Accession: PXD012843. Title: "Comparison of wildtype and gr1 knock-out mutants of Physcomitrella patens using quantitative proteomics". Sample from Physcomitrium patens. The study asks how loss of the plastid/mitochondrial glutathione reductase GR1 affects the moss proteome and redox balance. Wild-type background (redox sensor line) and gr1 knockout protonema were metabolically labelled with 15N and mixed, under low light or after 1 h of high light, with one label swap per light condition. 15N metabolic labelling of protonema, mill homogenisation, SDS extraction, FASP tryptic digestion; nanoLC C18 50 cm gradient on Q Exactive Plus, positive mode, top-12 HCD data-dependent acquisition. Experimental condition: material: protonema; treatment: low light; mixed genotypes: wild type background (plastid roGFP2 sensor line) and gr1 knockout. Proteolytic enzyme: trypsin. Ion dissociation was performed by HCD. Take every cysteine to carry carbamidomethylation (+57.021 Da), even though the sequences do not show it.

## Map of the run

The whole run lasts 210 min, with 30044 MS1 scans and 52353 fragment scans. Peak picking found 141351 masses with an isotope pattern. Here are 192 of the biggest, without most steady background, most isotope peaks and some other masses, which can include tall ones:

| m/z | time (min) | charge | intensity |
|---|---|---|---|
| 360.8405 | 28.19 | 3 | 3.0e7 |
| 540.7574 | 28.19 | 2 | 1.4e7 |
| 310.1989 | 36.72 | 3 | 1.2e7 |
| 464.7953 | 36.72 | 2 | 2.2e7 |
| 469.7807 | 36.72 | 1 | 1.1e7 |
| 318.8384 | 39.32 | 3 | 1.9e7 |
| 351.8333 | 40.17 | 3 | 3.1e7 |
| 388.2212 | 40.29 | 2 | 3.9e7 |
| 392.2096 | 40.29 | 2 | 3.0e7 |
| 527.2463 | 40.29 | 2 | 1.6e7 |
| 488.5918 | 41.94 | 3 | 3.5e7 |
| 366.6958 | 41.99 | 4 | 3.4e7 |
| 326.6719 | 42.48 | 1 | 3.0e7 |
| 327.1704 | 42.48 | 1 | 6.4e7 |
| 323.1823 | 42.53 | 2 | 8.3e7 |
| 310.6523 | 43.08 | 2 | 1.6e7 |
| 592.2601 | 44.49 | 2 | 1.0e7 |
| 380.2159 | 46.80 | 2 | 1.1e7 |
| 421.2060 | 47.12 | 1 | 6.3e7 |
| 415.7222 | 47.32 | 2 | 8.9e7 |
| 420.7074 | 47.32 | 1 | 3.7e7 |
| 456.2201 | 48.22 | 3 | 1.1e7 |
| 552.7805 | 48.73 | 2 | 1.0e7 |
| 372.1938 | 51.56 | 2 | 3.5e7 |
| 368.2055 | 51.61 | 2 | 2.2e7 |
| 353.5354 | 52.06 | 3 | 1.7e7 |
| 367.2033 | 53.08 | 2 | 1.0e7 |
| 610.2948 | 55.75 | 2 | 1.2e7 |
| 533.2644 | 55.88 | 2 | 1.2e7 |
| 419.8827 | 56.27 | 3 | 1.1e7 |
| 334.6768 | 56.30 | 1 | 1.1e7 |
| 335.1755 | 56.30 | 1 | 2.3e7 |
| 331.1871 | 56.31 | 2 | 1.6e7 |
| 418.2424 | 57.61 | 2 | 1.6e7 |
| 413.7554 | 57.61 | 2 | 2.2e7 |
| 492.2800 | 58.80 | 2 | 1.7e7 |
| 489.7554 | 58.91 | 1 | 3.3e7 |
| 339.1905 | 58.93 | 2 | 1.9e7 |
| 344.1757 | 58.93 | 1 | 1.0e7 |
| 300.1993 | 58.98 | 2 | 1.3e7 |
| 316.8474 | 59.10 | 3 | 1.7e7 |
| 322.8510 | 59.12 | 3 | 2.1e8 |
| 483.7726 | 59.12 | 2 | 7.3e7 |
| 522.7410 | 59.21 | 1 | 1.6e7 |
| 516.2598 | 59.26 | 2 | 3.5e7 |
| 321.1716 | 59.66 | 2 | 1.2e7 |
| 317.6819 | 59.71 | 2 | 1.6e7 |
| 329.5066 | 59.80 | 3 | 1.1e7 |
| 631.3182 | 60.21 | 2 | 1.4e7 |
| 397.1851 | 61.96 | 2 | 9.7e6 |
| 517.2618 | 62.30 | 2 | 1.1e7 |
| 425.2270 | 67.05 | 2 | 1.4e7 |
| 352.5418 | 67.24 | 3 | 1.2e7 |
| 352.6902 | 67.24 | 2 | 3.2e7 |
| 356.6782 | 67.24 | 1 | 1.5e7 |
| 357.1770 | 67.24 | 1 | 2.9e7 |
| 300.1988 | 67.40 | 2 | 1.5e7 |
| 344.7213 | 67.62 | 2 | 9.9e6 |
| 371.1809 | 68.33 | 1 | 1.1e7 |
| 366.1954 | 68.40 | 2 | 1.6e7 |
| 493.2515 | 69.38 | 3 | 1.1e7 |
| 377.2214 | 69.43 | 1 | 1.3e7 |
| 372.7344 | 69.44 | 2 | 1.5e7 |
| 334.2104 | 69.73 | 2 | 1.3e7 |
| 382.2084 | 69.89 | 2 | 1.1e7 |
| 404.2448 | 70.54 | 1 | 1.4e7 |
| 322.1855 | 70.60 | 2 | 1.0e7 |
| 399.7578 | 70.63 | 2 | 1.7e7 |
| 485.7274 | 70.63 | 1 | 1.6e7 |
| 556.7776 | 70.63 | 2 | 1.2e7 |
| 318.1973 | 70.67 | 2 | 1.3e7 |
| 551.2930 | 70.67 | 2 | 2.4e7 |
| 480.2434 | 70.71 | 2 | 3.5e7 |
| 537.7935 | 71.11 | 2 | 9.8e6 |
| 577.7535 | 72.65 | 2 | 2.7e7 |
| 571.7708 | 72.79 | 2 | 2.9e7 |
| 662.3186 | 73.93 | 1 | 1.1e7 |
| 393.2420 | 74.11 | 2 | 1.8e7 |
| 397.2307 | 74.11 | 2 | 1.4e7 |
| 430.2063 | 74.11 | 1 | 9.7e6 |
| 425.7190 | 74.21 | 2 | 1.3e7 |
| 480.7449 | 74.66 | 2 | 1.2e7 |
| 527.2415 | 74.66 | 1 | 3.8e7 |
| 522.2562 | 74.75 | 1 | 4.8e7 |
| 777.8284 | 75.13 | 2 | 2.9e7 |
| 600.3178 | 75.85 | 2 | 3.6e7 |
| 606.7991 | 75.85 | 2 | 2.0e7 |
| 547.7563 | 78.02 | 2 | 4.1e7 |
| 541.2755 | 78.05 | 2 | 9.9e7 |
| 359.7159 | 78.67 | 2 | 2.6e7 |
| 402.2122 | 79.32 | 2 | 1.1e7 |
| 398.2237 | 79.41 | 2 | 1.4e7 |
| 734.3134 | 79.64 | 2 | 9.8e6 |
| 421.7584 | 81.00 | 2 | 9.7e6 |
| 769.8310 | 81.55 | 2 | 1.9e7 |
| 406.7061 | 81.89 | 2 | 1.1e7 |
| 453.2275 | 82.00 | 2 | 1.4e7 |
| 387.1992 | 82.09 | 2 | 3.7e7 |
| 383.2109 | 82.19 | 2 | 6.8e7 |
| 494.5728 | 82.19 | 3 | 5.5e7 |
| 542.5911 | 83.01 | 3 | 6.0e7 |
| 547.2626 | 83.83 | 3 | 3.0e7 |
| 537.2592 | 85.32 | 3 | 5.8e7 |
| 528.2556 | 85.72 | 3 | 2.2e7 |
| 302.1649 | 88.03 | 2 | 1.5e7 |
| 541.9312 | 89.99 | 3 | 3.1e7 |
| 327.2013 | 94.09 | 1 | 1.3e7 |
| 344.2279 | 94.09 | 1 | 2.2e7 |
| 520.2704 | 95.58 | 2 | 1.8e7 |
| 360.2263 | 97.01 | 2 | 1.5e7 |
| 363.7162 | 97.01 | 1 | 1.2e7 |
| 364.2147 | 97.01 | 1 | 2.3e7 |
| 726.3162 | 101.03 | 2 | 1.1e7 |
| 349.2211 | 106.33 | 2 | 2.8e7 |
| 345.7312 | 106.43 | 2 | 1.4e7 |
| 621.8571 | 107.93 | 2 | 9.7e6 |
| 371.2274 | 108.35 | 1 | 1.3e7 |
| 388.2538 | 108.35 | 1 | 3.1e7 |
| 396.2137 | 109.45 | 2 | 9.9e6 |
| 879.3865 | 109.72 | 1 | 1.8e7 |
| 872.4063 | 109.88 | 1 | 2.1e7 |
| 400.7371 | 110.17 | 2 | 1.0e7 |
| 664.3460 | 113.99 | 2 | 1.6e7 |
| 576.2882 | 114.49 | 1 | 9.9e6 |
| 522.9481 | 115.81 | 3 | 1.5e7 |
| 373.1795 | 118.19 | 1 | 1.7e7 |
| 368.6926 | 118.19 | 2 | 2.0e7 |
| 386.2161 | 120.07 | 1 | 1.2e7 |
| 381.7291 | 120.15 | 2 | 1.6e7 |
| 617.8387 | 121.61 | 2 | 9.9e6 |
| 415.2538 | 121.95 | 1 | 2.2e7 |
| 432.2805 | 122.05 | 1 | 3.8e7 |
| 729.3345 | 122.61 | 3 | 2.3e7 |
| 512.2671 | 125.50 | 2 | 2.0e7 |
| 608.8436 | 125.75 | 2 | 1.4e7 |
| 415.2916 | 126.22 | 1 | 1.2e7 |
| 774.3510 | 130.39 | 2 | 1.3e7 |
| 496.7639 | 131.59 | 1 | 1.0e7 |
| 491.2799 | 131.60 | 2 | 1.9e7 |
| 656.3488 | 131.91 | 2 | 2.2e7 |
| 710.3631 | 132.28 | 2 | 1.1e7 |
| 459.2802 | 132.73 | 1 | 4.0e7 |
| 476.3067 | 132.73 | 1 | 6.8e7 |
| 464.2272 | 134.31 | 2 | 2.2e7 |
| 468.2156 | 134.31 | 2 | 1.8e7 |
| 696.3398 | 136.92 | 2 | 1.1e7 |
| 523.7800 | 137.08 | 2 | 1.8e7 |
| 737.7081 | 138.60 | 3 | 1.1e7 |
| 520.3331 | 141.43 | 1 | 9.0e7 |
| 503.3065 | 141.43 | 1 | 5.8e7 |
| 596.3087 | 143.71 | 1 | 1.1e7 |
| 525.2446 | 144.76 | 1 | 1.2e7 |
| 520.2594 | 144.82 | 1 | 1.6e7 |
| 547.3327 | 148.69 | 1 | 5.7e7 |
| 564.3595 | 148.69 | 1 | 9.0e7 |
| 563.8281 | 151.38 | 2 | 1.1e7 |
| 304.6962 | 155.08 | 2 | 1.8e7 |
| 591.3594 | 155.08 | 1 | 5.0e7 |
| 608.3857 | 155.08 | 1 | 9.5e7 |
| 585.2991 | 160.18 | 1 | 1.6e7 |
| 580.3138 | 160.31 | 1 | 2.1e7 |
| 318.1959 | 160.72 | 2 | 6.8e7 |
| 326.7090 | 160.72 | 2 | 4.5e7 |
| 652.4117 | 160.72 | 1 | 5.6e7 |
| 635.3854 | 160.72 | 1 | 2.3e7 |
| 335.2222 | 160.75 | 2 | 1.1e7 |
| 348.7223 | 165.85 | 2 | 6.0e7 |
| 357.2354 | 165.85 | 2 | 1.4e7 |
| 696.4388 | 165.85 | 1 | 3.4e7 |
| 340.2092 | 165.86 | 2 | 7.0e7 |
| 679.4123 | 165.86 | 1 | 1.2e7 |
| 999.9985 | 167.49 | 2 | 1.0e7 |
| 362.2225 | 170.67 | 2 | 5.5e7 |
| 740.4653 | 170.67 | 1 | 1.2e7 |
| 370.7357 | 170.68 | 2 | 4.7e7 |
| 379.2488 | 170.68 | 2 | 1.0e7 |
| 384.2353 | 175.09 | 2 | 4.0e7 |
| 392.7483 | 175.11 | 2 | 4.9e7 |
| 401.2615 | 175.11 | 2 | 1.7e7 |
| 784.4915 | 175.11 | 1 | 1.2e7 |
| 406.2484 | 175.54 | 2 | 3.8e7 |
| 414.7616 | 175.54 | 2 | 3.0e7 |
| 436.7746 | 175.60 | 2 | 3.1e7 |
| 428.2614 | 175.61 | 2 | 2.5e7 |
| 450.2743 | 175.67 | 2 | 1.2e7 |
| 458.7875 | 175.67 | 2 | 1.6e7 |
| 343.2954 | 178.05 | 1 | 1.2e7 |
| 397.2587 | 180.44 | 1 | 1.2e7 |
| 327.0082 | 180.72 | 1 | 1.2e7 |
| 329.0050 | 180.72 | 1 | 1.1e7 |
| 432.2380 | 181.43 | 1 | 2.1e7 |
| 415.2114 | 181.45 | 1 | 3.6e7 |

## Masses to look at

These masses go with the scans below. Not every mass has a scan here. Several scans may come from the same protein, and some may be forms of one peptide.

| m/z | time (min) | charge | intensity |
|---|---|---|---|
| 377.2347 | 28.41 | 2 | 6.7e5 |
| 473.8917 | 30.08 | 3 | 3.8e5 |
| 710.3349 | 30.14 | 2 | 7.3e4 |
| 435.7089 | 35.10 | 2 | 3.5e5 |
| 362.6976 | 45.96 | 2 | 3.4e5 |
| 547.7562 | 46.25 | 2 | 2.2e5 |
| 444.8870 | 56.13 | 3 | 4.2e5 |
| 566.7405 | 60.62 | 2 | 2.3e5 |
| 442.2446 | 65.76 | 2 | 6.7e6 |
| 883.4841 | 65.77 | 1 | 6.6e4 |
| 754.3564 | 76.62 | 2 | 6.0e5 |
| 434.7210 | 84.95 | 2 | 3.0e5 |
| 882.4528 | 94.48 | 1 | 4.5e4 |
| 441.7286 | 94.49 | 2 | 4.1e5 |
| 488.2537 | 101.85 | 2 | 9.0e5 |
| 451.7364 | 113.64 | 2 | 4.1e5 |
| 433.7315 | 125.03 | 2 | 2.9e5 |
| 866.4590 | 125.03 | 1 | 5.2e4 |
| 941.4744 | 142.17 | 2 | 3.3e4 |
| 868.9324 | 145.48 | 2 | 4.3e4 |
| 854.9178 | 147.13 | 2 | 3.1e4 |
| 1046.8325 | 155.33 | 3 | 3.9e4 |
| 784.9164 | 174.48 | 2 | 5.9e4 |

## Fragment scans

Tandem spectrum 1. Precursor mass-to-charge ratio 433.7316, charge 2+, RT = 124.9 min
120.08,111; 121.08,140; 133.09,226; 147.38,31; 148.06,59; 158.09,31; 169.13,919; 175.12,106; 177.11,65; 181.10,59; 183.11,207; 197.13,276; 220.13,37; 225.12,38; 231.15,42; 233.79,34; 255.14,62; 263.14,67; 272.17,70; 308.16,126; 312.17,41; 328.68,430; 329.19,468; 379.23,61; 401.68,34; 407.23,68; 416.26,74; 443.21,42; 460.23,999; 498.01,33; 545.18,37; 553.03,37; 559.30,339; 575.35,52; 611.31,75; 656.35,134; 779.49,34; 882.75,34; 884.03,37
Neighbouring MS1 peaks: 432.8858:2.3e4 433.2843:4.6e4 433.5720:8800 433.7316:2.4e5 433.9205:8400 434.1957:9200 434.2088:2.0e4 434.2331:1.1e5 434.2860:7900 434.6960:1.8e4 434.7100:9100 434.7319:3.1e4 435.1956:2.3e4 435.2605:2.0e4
Call: [Gln->pyro-Glu]-QVPVMGPR (confidence 99%)
Source protein: Uncharacterized protein (LOC112286609, A9SL09)
Identified fragments:
  460.23 y4
  169.13 int VP-CO
  329.19 y3
  328.68 y6^2+
  559.30 y5
  197.13 int VP
  183.11 a2
  656.35 y6
  308.16 b3
  175.12 y1
  272.17 y2
  407.23 b4
  255.14 y2-NH3
  379.23 a4
  443.21 y4-NH3
  312.17 y3-NH3
  158.09 y1-NH3

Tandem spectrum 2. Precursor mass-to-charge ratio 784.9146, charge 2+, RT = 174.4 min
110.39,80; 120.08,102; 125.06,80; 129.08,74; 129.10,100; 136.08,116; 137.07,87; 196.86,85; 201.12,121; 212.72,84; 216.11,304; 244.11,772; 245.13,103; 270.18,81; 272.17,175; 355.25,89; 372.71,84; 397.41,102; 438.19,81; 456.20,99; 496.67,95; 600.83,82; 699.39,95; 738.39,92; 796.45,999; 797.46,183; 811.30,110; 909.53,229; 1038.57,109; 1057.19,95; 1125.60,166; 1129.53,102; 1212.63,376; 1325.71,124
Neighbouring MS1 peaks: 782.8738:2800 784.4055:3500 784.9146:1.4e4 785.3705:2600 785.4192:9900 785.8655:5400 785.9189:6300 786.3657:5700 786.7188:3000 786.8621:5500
Call: GWLSSELPWQLPR (confidence 99%)
Source protein: Rhodanese domain-containing protein (LOC112273511, A0A2K1IV25)
Identified fragments:
  796.45 y6
  244.11 b2
  1212.63 y10
  216.11 a2
  909.53 y7
  272.17 y2
  1125.60 y9
  1325.71 y11
  201.12 int LS
  1038.57 y8
  699.39 y5

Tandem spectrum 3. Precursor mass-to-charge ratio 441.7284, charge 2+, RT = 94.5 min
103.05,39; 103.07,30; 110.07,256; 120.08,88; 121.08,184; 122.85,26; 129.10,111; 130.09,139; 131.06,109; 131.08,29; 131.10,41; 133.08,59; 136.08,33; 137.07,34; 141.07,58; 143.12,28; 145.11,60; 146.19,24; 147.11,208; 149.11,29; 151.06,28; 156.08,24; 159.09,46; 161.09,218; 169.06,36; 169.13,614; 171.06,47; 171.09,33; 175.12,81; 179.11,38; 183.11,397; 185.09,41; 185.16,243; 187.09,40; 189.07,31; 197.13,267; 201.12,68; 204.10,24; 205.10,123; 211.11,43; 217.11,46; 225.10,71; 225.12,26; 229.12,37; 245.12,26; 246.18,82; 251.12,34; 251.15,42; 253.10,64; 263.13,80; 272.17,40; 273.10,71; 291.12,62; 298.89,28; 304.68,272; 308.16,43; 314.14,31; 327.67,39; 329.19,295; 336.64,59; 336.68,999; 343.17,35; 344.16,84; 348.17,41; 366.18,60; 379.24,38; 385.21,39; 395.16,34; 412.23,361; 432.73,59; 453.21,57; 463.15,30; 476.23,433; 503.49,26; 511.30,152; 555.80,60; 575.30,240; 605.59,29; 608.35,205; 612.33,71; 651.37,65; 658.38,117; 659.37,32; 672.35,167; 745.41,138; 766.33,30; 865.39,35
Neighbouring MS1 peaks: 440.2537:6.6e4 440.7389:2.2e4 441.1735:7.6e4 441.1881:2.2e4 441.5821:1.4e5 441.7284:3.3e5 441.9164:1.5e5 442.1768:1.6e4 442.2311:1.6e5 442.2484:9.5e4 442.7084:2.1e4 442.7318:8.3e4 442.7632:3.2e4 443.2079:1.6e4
Against scan 1, this peptide measures about 15.99 Da heavier. The peaks in common include that scan's b3, y1 and y3. Moved by the same mass, divided by the ion's charge: that scan's y4 to 476.23, y5 to 575.30, y6 to 672.35, y6^2+ to 336.68.
Call: [Gln->pyro-Glu]-QVPVM[Oxidation]GPR (confidence 99%)
Source protein: Uncharacterized protein (LOC112286609, A9SL09)
Identified fragments:
  336.68 y6^2+
  476.23 y4
  183.11 a2
  412.23 y4-CH4SO
  329.19 y3
  304.68 y6-CH4SO^2+
  575.30 y5
  608.35 y6-CH4SO
  672.35 y6
  511.30 y5-CH4SO
  344.16 int PVM[Oxidation]
  175.12 y1
  432.73 prec-H2O^2+
  308.16 b3
  211.11 b2

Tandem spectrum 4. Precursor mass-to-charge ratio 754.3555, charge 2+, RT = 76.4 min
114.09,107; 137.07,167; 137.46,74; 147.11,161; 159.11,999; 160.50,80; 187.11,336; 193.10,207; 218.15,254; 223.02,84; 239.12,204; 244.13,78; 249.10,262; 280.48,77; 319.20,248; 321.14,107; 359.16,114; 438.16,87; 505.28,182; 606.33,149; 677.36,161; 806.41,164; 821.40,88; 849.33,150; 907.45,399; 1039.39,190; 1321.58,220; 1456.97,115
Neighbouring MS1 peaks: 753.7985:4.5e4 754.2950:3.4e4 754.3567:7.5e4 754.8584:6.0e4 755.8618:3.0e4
Call: SVGDNQTEATWTAK (confidence 99%)
Source protein: Intracellular pathogenesis-related protein-like protein (LOC112278875, Q9AXI3)
Identified fragments:
  159.11 a2
  907.45 y8
  187.11 b2
  218.15 y2
  319.20 y3
  1321.58 y12
  505.28 y4
  806.41 y7
  147.11 y1
  677.36 y6
  606.33 y5
  359.16 b4
  244.13 b3

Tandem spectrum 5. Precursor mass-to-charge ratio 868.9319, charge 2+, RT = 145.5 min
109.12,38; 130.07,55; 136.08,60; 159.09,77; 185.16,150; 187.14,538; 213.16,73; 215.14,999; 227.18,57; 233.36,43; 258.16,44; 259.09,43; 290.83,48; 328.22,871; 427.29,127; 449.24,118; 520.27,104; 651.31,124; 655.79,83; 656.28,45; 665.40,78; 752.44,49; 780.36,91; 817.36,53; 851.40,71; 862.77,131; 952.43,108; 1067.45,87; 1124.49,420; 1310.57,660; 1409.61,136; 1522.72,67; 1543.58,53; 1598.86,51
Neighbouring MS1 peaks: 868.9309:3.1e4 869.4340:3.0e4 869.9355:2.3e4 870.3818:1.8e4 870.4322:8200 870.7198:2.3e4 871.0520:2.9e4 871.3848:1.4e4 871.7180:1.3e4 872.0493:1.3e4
Call: TILVWGDTAEMAGGTSK (confidence 99%)
Source protein: pectinesterase (LOC112296037, A0A2K1IXQ5)
Identified fragments:
  215.14 b2
  328.22 b3
  1310.57 y13
  187.14 a2
  1124.49 y12
  185.16 int LV-CO
  427.29 b4
  651.31 y7
  449.24 y5
  952.43 y10
  520.27 y6
  780.36 y8
  1067.45 y11
  655.79 y13^2+
  159.09 imm W
  213.16 int LV
  851.40 y9
  1522.72 y15
  227.18 int IL

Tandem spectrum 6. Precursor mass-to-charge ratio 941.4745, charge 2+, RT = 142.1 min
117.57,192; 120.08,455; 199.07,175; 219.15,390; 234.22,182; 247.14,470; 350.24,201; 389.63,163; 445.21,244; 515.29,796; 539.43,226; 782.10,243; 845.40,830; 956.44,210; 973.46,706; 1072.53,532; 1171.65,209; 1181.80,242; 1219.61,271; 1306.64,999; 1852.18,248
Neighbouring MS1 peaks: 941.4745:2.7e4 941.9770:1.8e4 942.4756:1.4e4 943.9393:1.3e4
Call: VFESISFVQGSGEPGSVR (confidence 90%)
Source protein: Intracellular pathogenesis-related protein-like protein (LOC112278875, Q9AXI3)
Identified fragments:
  1306.64 y13
  845.40 y9
  515.29 y5
  973.46 y10
  1072.53 y11
  247.14 b2
  120.08 imm F
  219.15 a2
  1219.61 y12
  445.21 b4-H2O
  956.44 y10-NH3

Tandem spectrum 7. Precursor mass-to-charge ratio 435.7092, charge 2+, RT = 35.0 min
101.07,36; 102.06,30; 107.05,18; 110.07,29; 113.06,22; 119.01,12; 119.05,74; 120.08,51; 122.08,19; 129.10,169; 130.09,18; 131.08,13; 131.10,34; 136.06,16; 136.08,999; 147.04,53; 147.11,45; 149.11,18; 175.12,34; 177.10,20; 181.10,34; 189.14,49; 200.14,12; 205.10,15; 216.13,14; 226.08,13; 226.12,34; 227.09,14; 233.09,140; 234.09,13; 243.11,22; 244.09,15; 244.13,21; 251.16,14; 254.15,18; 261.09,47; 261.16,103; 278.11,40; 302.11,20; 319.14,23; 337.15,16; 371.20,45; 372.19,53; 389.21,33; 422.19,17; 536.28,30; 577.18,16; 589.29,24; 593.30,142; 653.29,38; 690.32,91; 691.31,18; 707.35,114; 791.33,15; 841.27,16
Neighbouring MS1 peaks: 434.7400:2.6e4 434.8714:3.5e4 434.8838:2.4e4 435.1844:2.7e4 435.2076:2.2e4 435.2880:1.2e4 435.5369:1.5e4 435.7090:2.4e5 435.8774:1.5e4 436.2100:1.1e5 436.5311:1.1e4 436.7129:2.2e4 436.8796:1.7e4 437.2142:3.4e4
Call: YNGFQNK (confidence 99%)
Source protein: Uncharacterized protein (LOC112286609, A9SL09)
Identified fragments:
  136.08 imm Y
  129.10 y1-H2O
  593.30 y5
  707.35 y6
  261.16 y2
  690.32 y6-NH3
  372.19 y3-NH3
  120.08 imm F
  261.09 b2-NH3
  147.11 y1
  371.20 y3-H2O
  278.11 b2
  101.07 imm Q
  389.21 y3
  536.28 y4
  319.14 int NGF
  243.11 int QN
  244.13 y2-NH3
  177.10 int GF-CO
  130.09 y1-NH3
  205.10 int GF

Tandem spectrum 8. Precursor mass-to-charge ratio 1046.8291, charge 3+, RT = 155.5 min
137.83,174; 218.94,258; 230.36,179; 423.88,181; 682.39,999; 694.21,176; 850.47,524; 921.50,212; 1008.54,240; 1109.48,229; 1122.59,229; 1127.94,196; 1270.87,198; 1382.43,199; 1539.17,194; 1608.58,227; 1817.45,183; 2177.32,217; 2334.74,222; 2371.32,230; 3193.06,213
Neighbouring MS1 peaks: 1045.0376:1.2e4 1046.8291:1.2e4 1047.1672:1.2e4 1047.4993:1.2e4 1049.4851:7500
Call: SASTAVESDNFLATDCTFVNSAPAPPGGAVGK (confidence 60%)
Source protein: pectinesterase (LOC112296037, A0A2K1IXQ5), if the peptide is right
Identified fragments:
  682.39 y8
  850.47 y10
  1008.54 y12
  1122.59 y13
  1109.48 b11
  921.50 y11

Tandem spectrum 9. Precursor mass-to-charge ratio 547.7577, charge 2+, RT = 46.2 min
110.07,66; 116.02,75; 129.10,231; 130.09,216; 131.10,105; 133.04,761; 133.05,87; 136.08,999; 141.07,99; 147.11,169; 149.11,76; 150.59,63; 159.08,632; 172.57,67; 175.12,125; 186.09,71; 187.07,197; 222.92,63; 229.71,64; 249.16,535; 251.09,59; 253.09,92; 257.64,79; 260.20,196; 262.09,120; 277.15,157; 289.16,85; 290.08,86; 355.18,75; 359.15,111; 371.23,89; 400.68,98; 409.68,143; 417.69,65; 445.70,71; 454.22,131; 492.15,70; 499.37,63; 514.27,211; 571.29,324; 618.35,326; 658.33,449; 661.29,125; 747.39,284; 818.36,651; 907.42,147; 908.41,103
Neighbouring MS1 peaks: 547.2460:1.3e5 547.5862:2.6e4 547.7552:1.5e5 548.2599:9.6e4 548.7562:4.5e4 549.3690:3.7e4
Call: YLCSGPGANR (confidence 99%)
Source protein: pectinesterase (LOC112296037, A0A2K1IXQ5)
Identified fragments:
  136.08 imm Y
  133.04 imm C(cam)
  818.36 y8
  249.16 a2
  658.33 y7
  571.29 y6
  514.27 y5
  277.15 b2
  409.68 y8^2+
  175.12 y1
  400.68 y8-H2O^2+
  289.16 y2
  257.64 y5^2+
  186.09 int AN

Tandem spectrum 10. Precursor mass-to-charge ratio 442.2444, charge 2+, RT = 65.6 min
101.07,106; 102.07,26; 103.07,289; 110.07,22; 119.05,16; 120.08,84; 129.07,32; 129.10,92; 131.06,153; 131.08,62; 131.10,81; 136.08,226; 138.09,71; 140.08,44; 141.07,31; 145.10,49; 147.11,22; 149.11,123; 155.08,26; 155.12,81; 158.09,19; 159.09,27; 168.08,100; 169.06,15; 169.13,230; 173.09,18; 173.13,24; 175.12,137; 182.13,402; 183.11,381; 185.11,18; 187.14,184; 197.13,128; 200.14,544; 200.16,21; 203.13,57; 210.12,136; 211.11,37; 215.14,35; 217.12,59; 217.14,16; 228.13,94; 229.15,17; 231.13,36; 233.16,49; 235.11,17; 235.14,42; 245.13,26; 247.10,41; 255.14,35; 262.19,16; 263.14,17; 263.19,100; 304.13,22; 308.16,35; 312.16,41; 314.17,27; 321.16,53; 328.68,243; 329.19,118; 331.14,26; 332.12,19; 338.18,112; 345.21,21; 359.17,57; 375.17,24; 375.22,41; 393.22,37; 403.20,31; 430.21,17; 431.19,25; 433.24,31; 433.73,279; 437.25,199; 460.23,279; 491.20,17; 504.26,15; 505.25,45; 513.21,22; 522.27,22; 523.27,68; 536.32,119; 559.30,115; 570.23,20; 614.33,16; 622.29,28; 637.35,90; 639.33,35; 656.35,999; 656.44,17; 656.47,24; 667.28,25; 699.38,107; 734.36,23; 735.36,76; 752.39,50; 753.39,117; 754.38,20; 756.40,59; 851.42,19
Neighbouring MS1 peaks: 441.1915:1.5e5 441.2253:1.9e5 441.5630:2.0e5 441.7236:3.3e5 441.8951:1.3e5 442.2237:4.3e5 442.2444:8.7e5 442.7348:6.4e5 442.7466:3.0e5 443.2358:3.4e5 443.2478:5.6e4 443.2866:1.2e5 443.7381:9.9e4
Compared with scan 1, this peptide measures about 17.03 Da heavier. The peaks in common include that scan's y1, y3, y4, y5, y6 and y6^2+.
Call: QVPVMGPR (confidence 99%)
Source protein: Uncharacterized protein (LOC112286609, A9SL09)
Identified fragments:
  656.35 y6
  200.14 a2
  433.73 prec-NH3^2+
  460.23 y4
  328.68 y6^2+
  175.12 y1
  210.12 b2-H2O
  329.19 y3
  559.30 y5
  101.07 a1
  228.13 b2
  312.16 y3-NH3
  211.11 b2-NH3
  639.33 y6-NH3
  255.14 y2-NH3
  308.16 b3-NH3
  433.24 prec-H2O^2+
  158.09 y1-NH3
Likely interfering peptide: QGYVVYR, charge 2, m/z 442.74; its peaks: y2 338.18, y3 437.25, y4 536.32, y5 699.38, y6 756.40

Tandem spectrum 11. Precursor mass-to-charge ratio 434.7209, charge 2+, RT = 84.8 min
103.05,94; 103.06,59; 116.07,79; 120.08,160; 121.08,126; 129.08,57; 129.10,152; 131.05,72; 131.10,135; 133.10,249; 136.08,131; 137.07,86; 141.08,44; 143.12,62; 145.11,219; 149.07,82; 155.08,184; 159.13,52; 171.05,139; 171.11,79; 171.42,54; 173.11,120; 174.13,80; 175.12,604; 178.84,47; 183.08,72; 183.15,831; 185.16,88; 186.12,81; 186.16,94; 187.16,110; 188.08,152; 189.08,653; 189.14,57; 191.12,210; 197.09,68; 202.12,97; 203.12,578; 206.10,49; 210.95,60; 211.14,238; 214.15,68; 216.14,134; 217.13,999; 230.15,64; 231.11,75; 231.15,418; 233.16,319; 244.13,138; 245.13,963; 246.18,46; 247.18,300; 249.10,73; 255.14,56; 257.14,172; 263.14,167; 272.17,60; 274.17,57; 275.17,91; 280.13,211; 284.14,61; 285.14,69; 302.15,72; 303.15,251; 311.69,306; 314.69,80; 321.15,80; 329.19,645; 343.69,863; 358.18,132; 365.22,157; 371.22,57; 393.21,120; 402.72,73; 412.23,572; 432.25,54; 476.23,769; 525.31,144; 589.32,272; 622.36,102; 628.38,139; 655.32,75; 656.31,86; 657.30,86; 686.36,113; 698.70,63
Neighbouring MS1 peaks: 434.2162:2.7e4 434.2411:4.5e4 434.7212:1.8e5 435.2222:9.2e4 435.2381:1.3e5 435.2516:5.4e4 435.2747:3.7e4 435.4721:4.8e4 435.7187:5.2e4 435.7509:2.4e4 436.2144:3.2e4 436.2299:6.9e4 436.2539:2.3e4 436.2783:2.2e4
Call: [Gln->pyro-Glu]-QAPIM[Oxidation]GPR (confidence 99%)
Source protein: a variant or close relative of Uncharacterized protein (LOC112286609, A9SL09)
Identified fragments:
  343.69 y6^2+
  476.23 y4
  329.19 y3
  175.12 y1
  412.23 y4-CH4SO
  311.69 y6-CH4SO^2+
  589.32 y5
  280.13 b3
  155.08 a2
  365.22 a4
  525.31 y5-CH4SO
  358.18 int PIM[Oxidation]
  393.21 b4
  686.36 y6
  402.72 prec-CH4SO^2+
  183.08 b2
  272.17 y2
  255.14 y2-NH3

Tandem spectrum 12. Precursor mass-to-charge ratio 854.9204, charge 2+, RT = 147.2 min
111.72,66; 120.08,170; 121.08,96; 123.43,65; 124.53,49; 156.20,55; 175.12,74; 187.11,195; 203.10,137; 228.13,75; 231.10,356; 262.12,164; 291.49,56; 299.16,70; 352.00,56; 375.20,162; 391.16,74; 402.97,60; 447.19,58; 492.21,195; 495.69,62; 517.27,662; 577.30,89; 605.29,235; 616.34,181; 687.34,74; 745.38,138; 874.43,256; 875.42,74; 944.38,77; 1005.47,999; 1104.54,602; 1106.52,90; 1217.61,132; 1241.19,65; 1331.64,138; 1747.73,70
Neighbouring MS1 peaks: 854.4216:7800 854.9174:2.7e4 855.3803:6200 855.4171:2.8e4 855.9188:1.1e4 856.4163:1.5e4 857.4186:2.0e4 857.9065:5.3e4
Call: TEFNLVMEEVPSSAR (confidence 90%)
Source protein: a variant or close relative of Ribosomal protein L7/L12 C-terminal domain-containing protein (LOC112277694, A0A7I4ERS9)
Identified fragments:
  1005.47 y9
  517.27 y5
  1104.54 y10
  231.10 b2
  874.43 y8
  605.29 b5
  492.21 b4
  616.34 y6
  120.08 imm F
  262.12 int FN
  375.20 int FNL
  745.38 y7
  1331.64 y12
  203.10 a2
  1217.61 y11
  577.30 a5
  228.13 int NL
  175.12 y1
  391.16 int EFN
  687.34 b6-NH3

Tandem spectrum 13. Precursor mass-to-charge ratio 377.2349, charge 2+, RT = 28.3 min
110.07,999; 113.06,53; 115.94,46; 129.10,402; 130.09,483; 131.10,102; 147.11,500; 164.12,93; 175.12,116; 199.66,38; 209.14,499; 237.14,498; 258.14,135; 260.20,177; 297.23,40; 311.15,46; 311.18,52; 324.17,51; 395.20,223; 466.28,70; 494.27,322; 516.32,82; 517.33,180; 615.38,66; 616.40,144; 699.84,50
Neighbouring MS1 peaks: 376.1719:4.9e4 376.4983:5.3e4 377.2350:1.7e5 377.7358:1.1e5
Call: HVSAVLK (confidence 99%)
Source protein: Intracellular pathogenesis-related protein-like protein (LOC112278875, Q9AXI3)
Identified fragments:
  110.07 imm H
  147.11 y1
  209.14 a2
  237.14 b2
  130.09 y1-NH3
  129.10 y1-H2O
  494.27 b5
  395.20 b4
  517.33 y5
  260.20 y2
  616.40 y6
  258.14 int VSA
  466.28 a5
  324.17 b3

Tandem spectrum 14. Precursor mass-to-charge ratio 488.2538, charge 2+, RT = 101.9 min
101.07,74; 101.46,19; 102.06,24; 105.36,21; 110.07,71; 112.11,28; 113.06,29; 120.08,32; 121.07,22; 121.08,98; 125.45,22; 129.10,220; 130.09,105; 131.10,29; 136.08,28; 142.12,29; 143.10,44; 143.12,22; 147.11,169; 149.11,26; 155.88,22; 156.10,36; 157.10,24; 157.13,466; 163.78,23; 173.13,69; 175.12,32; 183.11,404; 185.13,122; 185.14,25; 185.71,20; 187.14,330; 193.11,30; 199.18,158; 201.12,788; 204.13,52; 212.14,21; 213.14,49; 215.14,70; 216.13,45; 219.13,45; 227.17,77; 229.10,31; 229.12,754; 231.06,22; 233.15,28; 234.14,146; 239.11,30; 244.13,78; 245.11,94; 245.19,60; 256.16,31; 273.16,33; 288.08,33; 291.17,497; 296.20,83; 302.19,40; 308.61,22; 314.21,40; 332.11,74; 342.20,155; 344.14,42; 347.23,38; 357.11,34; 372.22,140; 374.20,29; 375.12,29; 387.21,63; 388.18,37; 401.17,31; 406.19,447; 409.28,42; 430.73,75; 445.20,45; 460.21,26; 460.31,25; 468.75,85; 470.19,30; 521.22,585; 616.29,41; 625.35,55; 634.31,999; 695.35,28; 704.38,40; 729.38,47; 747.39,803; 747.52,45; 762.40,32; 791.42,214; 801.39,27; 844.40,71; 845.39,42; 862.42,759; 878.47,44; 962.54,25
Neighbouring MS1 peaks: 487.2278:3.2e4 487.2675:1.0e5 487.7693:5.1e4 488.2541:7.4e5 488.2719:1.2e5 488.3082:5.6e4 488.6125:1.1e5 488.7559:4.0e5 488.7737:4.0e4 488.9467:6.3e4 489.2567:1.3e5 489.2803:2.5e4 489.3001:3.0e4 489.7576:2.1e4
Call: LDILDDGSK (confidence 99%)
Source protein: Intracellular pathogenesis-related protein-like protein (LOC112278875, Q9AXI3)
Identified fragments:
  634.31 y6
  747.39 y7
  201.12 a2
  862.42 y8
  229.12 b2
  521.22 y5
  291.17 y3
  406.19 y4
  129.10 y1-H2O
  147.11 y1
  199.18 int IL-CO
  342.20 b3
  234.14 y2
  130.09 y1-NH3
  227.17 int IL
  844.40 y8-H2O
  729.38 y7-H2O
  216.13 y2-H2O
  845.39 y8-NH3
  344.14 int LDD
  616.29 y6-H2O
  314.21 a3
  388.18 y4-H2O
  273.16 y3-H2O
  288.08 int DDG
  401.17 int LDDG
  374.20 y7^2+
  375.12 int DDGS
  231.06 int DD

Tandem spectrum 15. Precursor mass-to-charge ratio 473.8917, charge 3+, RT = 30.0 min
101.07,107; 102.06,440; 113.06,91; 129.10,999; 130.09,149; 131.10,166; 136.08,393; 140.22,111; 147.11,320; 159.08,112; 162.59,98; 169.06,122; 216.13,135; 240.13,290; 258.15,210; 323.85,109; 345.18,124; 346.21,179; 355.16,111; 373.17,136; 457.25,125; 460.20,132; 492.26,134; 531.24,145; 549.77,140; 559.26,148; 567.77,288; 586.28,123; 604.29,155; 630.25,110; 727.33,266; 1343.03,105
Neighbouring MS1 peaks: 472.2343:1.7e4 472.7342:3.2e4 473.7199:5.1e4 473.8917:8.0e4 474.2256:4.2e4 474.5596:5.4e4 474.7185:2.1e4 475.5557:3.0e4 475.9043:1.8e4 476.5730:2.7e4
Call: EGVSKEDAEEAQK (confidence 99%)
Source protein: Ribosomal protein L7/L12 C-terminal domain-containing protein (LOC112277694, A0A7I4ERS9)
Identified fragments:
  129.10 y1-H2O
  102.06 a1
  147.11 y1
  567.77 y10^2+
  727.33 b7-H2O
  258.15 a3
  346.21 y3
  604.29 y5
  130.09 y1-NH3
  559.26 y10-NH3^2+
  373.17 b4
  216.13 int SK
  460.20 y8^2+
  457.25 y4-H2O
  345.18 a4
  586.28 y5-H2O
  169.06 b2-H2O
  159.08 a2
  355.16 b4-H2O
  101.07 imm Q

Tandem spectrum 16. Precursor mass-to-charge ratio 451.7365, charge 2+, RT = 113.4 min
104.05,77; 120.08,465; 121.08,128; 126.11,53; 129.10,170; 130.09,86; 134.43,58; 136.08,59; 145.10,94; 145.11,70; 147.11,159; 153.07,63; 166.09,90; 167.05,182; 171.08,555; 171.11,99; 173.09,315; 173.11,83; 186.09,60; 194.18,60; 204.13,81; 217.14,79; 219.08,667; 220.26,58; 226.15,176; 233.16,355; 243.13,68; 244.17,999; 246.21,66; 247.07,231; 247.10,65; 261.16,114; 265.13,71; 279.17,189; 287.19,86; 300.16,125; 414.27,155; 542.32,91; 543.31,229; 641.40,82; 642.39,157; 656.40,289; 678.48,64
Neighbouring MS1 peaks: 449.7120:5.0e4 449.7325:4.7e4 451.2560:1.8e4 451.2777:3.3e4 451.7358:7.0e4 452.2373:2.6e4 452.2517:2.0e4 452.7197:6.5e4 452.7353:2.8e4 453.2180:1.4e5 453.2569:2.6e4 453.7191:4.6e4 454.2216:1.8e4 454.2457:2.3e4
Call: DMIEGLPK (confidence 99%)
Source protein: Ribosomal protein L7/L12 C-terminal domain-containing protein (LOC112277694, A0A7I4ERS9)
Identified fragments:
  244.17 y2
  219.08 a2
  656.40 y6
  247.07 b2
  543.31 y5
  226.15 y2-H2O
  129.10 y1-H2O
  147.11 y1
  414.27 y4
  300.16 int IEG
  130.09 y1-NH3
  104.05 imm M

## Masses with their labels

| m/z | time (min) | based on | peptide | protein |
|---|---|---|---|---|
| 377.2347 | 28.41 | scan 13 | HVSAVLK | Intracellular pathogenesis-related protein-like protein (Q9AXI3) |
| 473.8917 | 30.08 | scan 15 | EGVSKEDAEEAQK | Ribosomal protein L7/L12 C-terminal domain-containing protein (A0A7I4ERS9) |
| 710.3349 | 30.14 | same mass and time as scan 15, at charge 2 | EGVSKEDAEEAQK | Ribosomal protein L7/L12 C-terminal domain-containing protein (A0A7I4ERS9) |
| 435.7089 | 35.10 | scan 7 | YNGFQNK | Uncharacterized protein (A9SL09) |
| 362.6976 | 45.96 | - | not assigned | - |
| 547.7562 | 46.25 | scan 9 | YLCSGPGANR | pectinesterase (A0A2K1IXQ5) |
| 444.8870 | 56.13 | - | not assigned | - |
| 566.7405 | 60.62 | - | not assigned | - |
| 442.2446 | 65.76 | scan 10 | QVPVMGPR | Uncharacterized protein (A9SL09) |
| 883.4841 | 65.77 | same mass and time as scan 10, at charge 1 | QVPVMGPR | Uncharacterized protein (A9SL09) |
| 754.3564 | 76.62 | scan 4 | SVGDNQTEATWTAK | Intracellular pathogenesis-related protein-like protein (Q9AXI3) |
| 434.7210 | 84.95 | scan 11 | [Gln->pyro-Glu]-QAPIM[Oxidation]GPR | a variant or close relative of Uncharacterized protein (A9SL09) |
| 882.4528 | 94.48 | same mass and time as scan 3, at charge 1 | [Gln->pyro-Glu]-QVPVM[Oxidation]GPR | Uncharacterized protein (A9SL09) |
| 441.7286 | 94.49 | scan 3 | [Gln->pyro-Glu]-QVPVM[Oxidation]GPR | Uncharacterized protein (A9SL09) |
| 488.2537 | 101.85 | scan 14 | LDILDDGSK | Intracellular pathogenesis-related protein-like protein (Q9AXI3) |
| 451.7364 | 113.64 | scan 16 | DMIEGLPK | Ribosomal protein L7/L12 C-terminal domain-containing protein (A0A7I4ERS9) |
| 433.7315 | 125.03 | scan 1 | [Gln->pyro-Glu]-QVPVMGPR | Uncharacterized protein (A9SL09) |
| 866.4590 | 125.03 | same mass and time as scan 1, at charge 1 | [Gln->pyro-Glu]-QVPVMGPR | Uncharacterized protein (A9SL09) |
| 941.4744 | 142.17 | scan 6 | VFESISFVQGSGEPGSVR | Intracellular pathogenesis-related protein-like protein (Q9AXI3) |
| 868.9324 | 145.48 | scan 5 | TILVWGDTAEMAGGTSK | pectinesterase (A0A2K1IXQ5) |
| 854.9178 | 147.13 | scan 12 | TEFNLVMEEVPSSAR | a variant or close relative of Ribosomal protein L7/L12 C-terminal domain-containing protein (A0A7I4ERS9) |
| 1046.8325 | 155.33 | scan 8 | SASTAVESDNFLATDCTFVNSAPAPPGGAVGK (uncertain) | pectinesterase (A0A2K1IXQ5), if the peptide is right |
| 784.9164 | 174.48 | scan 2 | GWLSSELPWQLPR | Rhodanese domain-containing protein (A0A2K1IV25) |

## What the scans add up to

- Scans 1, 3, 7, 10 and 11: 3 peptides of Uncharacterized protein (LOC112286609, A9SL09) or of its close relatives.
- Scans 4, 6, 13 and 14: 4 peptides of Intracellular pathogenesis-related protein-like protein (LOC112278875, Q9AXI3). These scans cover residues 103-116, 181-198, 216-224 and 239-245 of its 290 residues.
- Scans 5 and 9: 2 peptides of pectinesterase (LOC112296037, A0A2K1IXQ5). These scans cover residues 135-151 and 326-335 of its 367 residues. Scan 8 may belong here too.
- Scans 12, 15 and 16: 3 peptides of Ribosomal protein L7/L12 C-terminal domain-containing protein (LOC112277694, A0A7I4ERS9) or of its close relatives.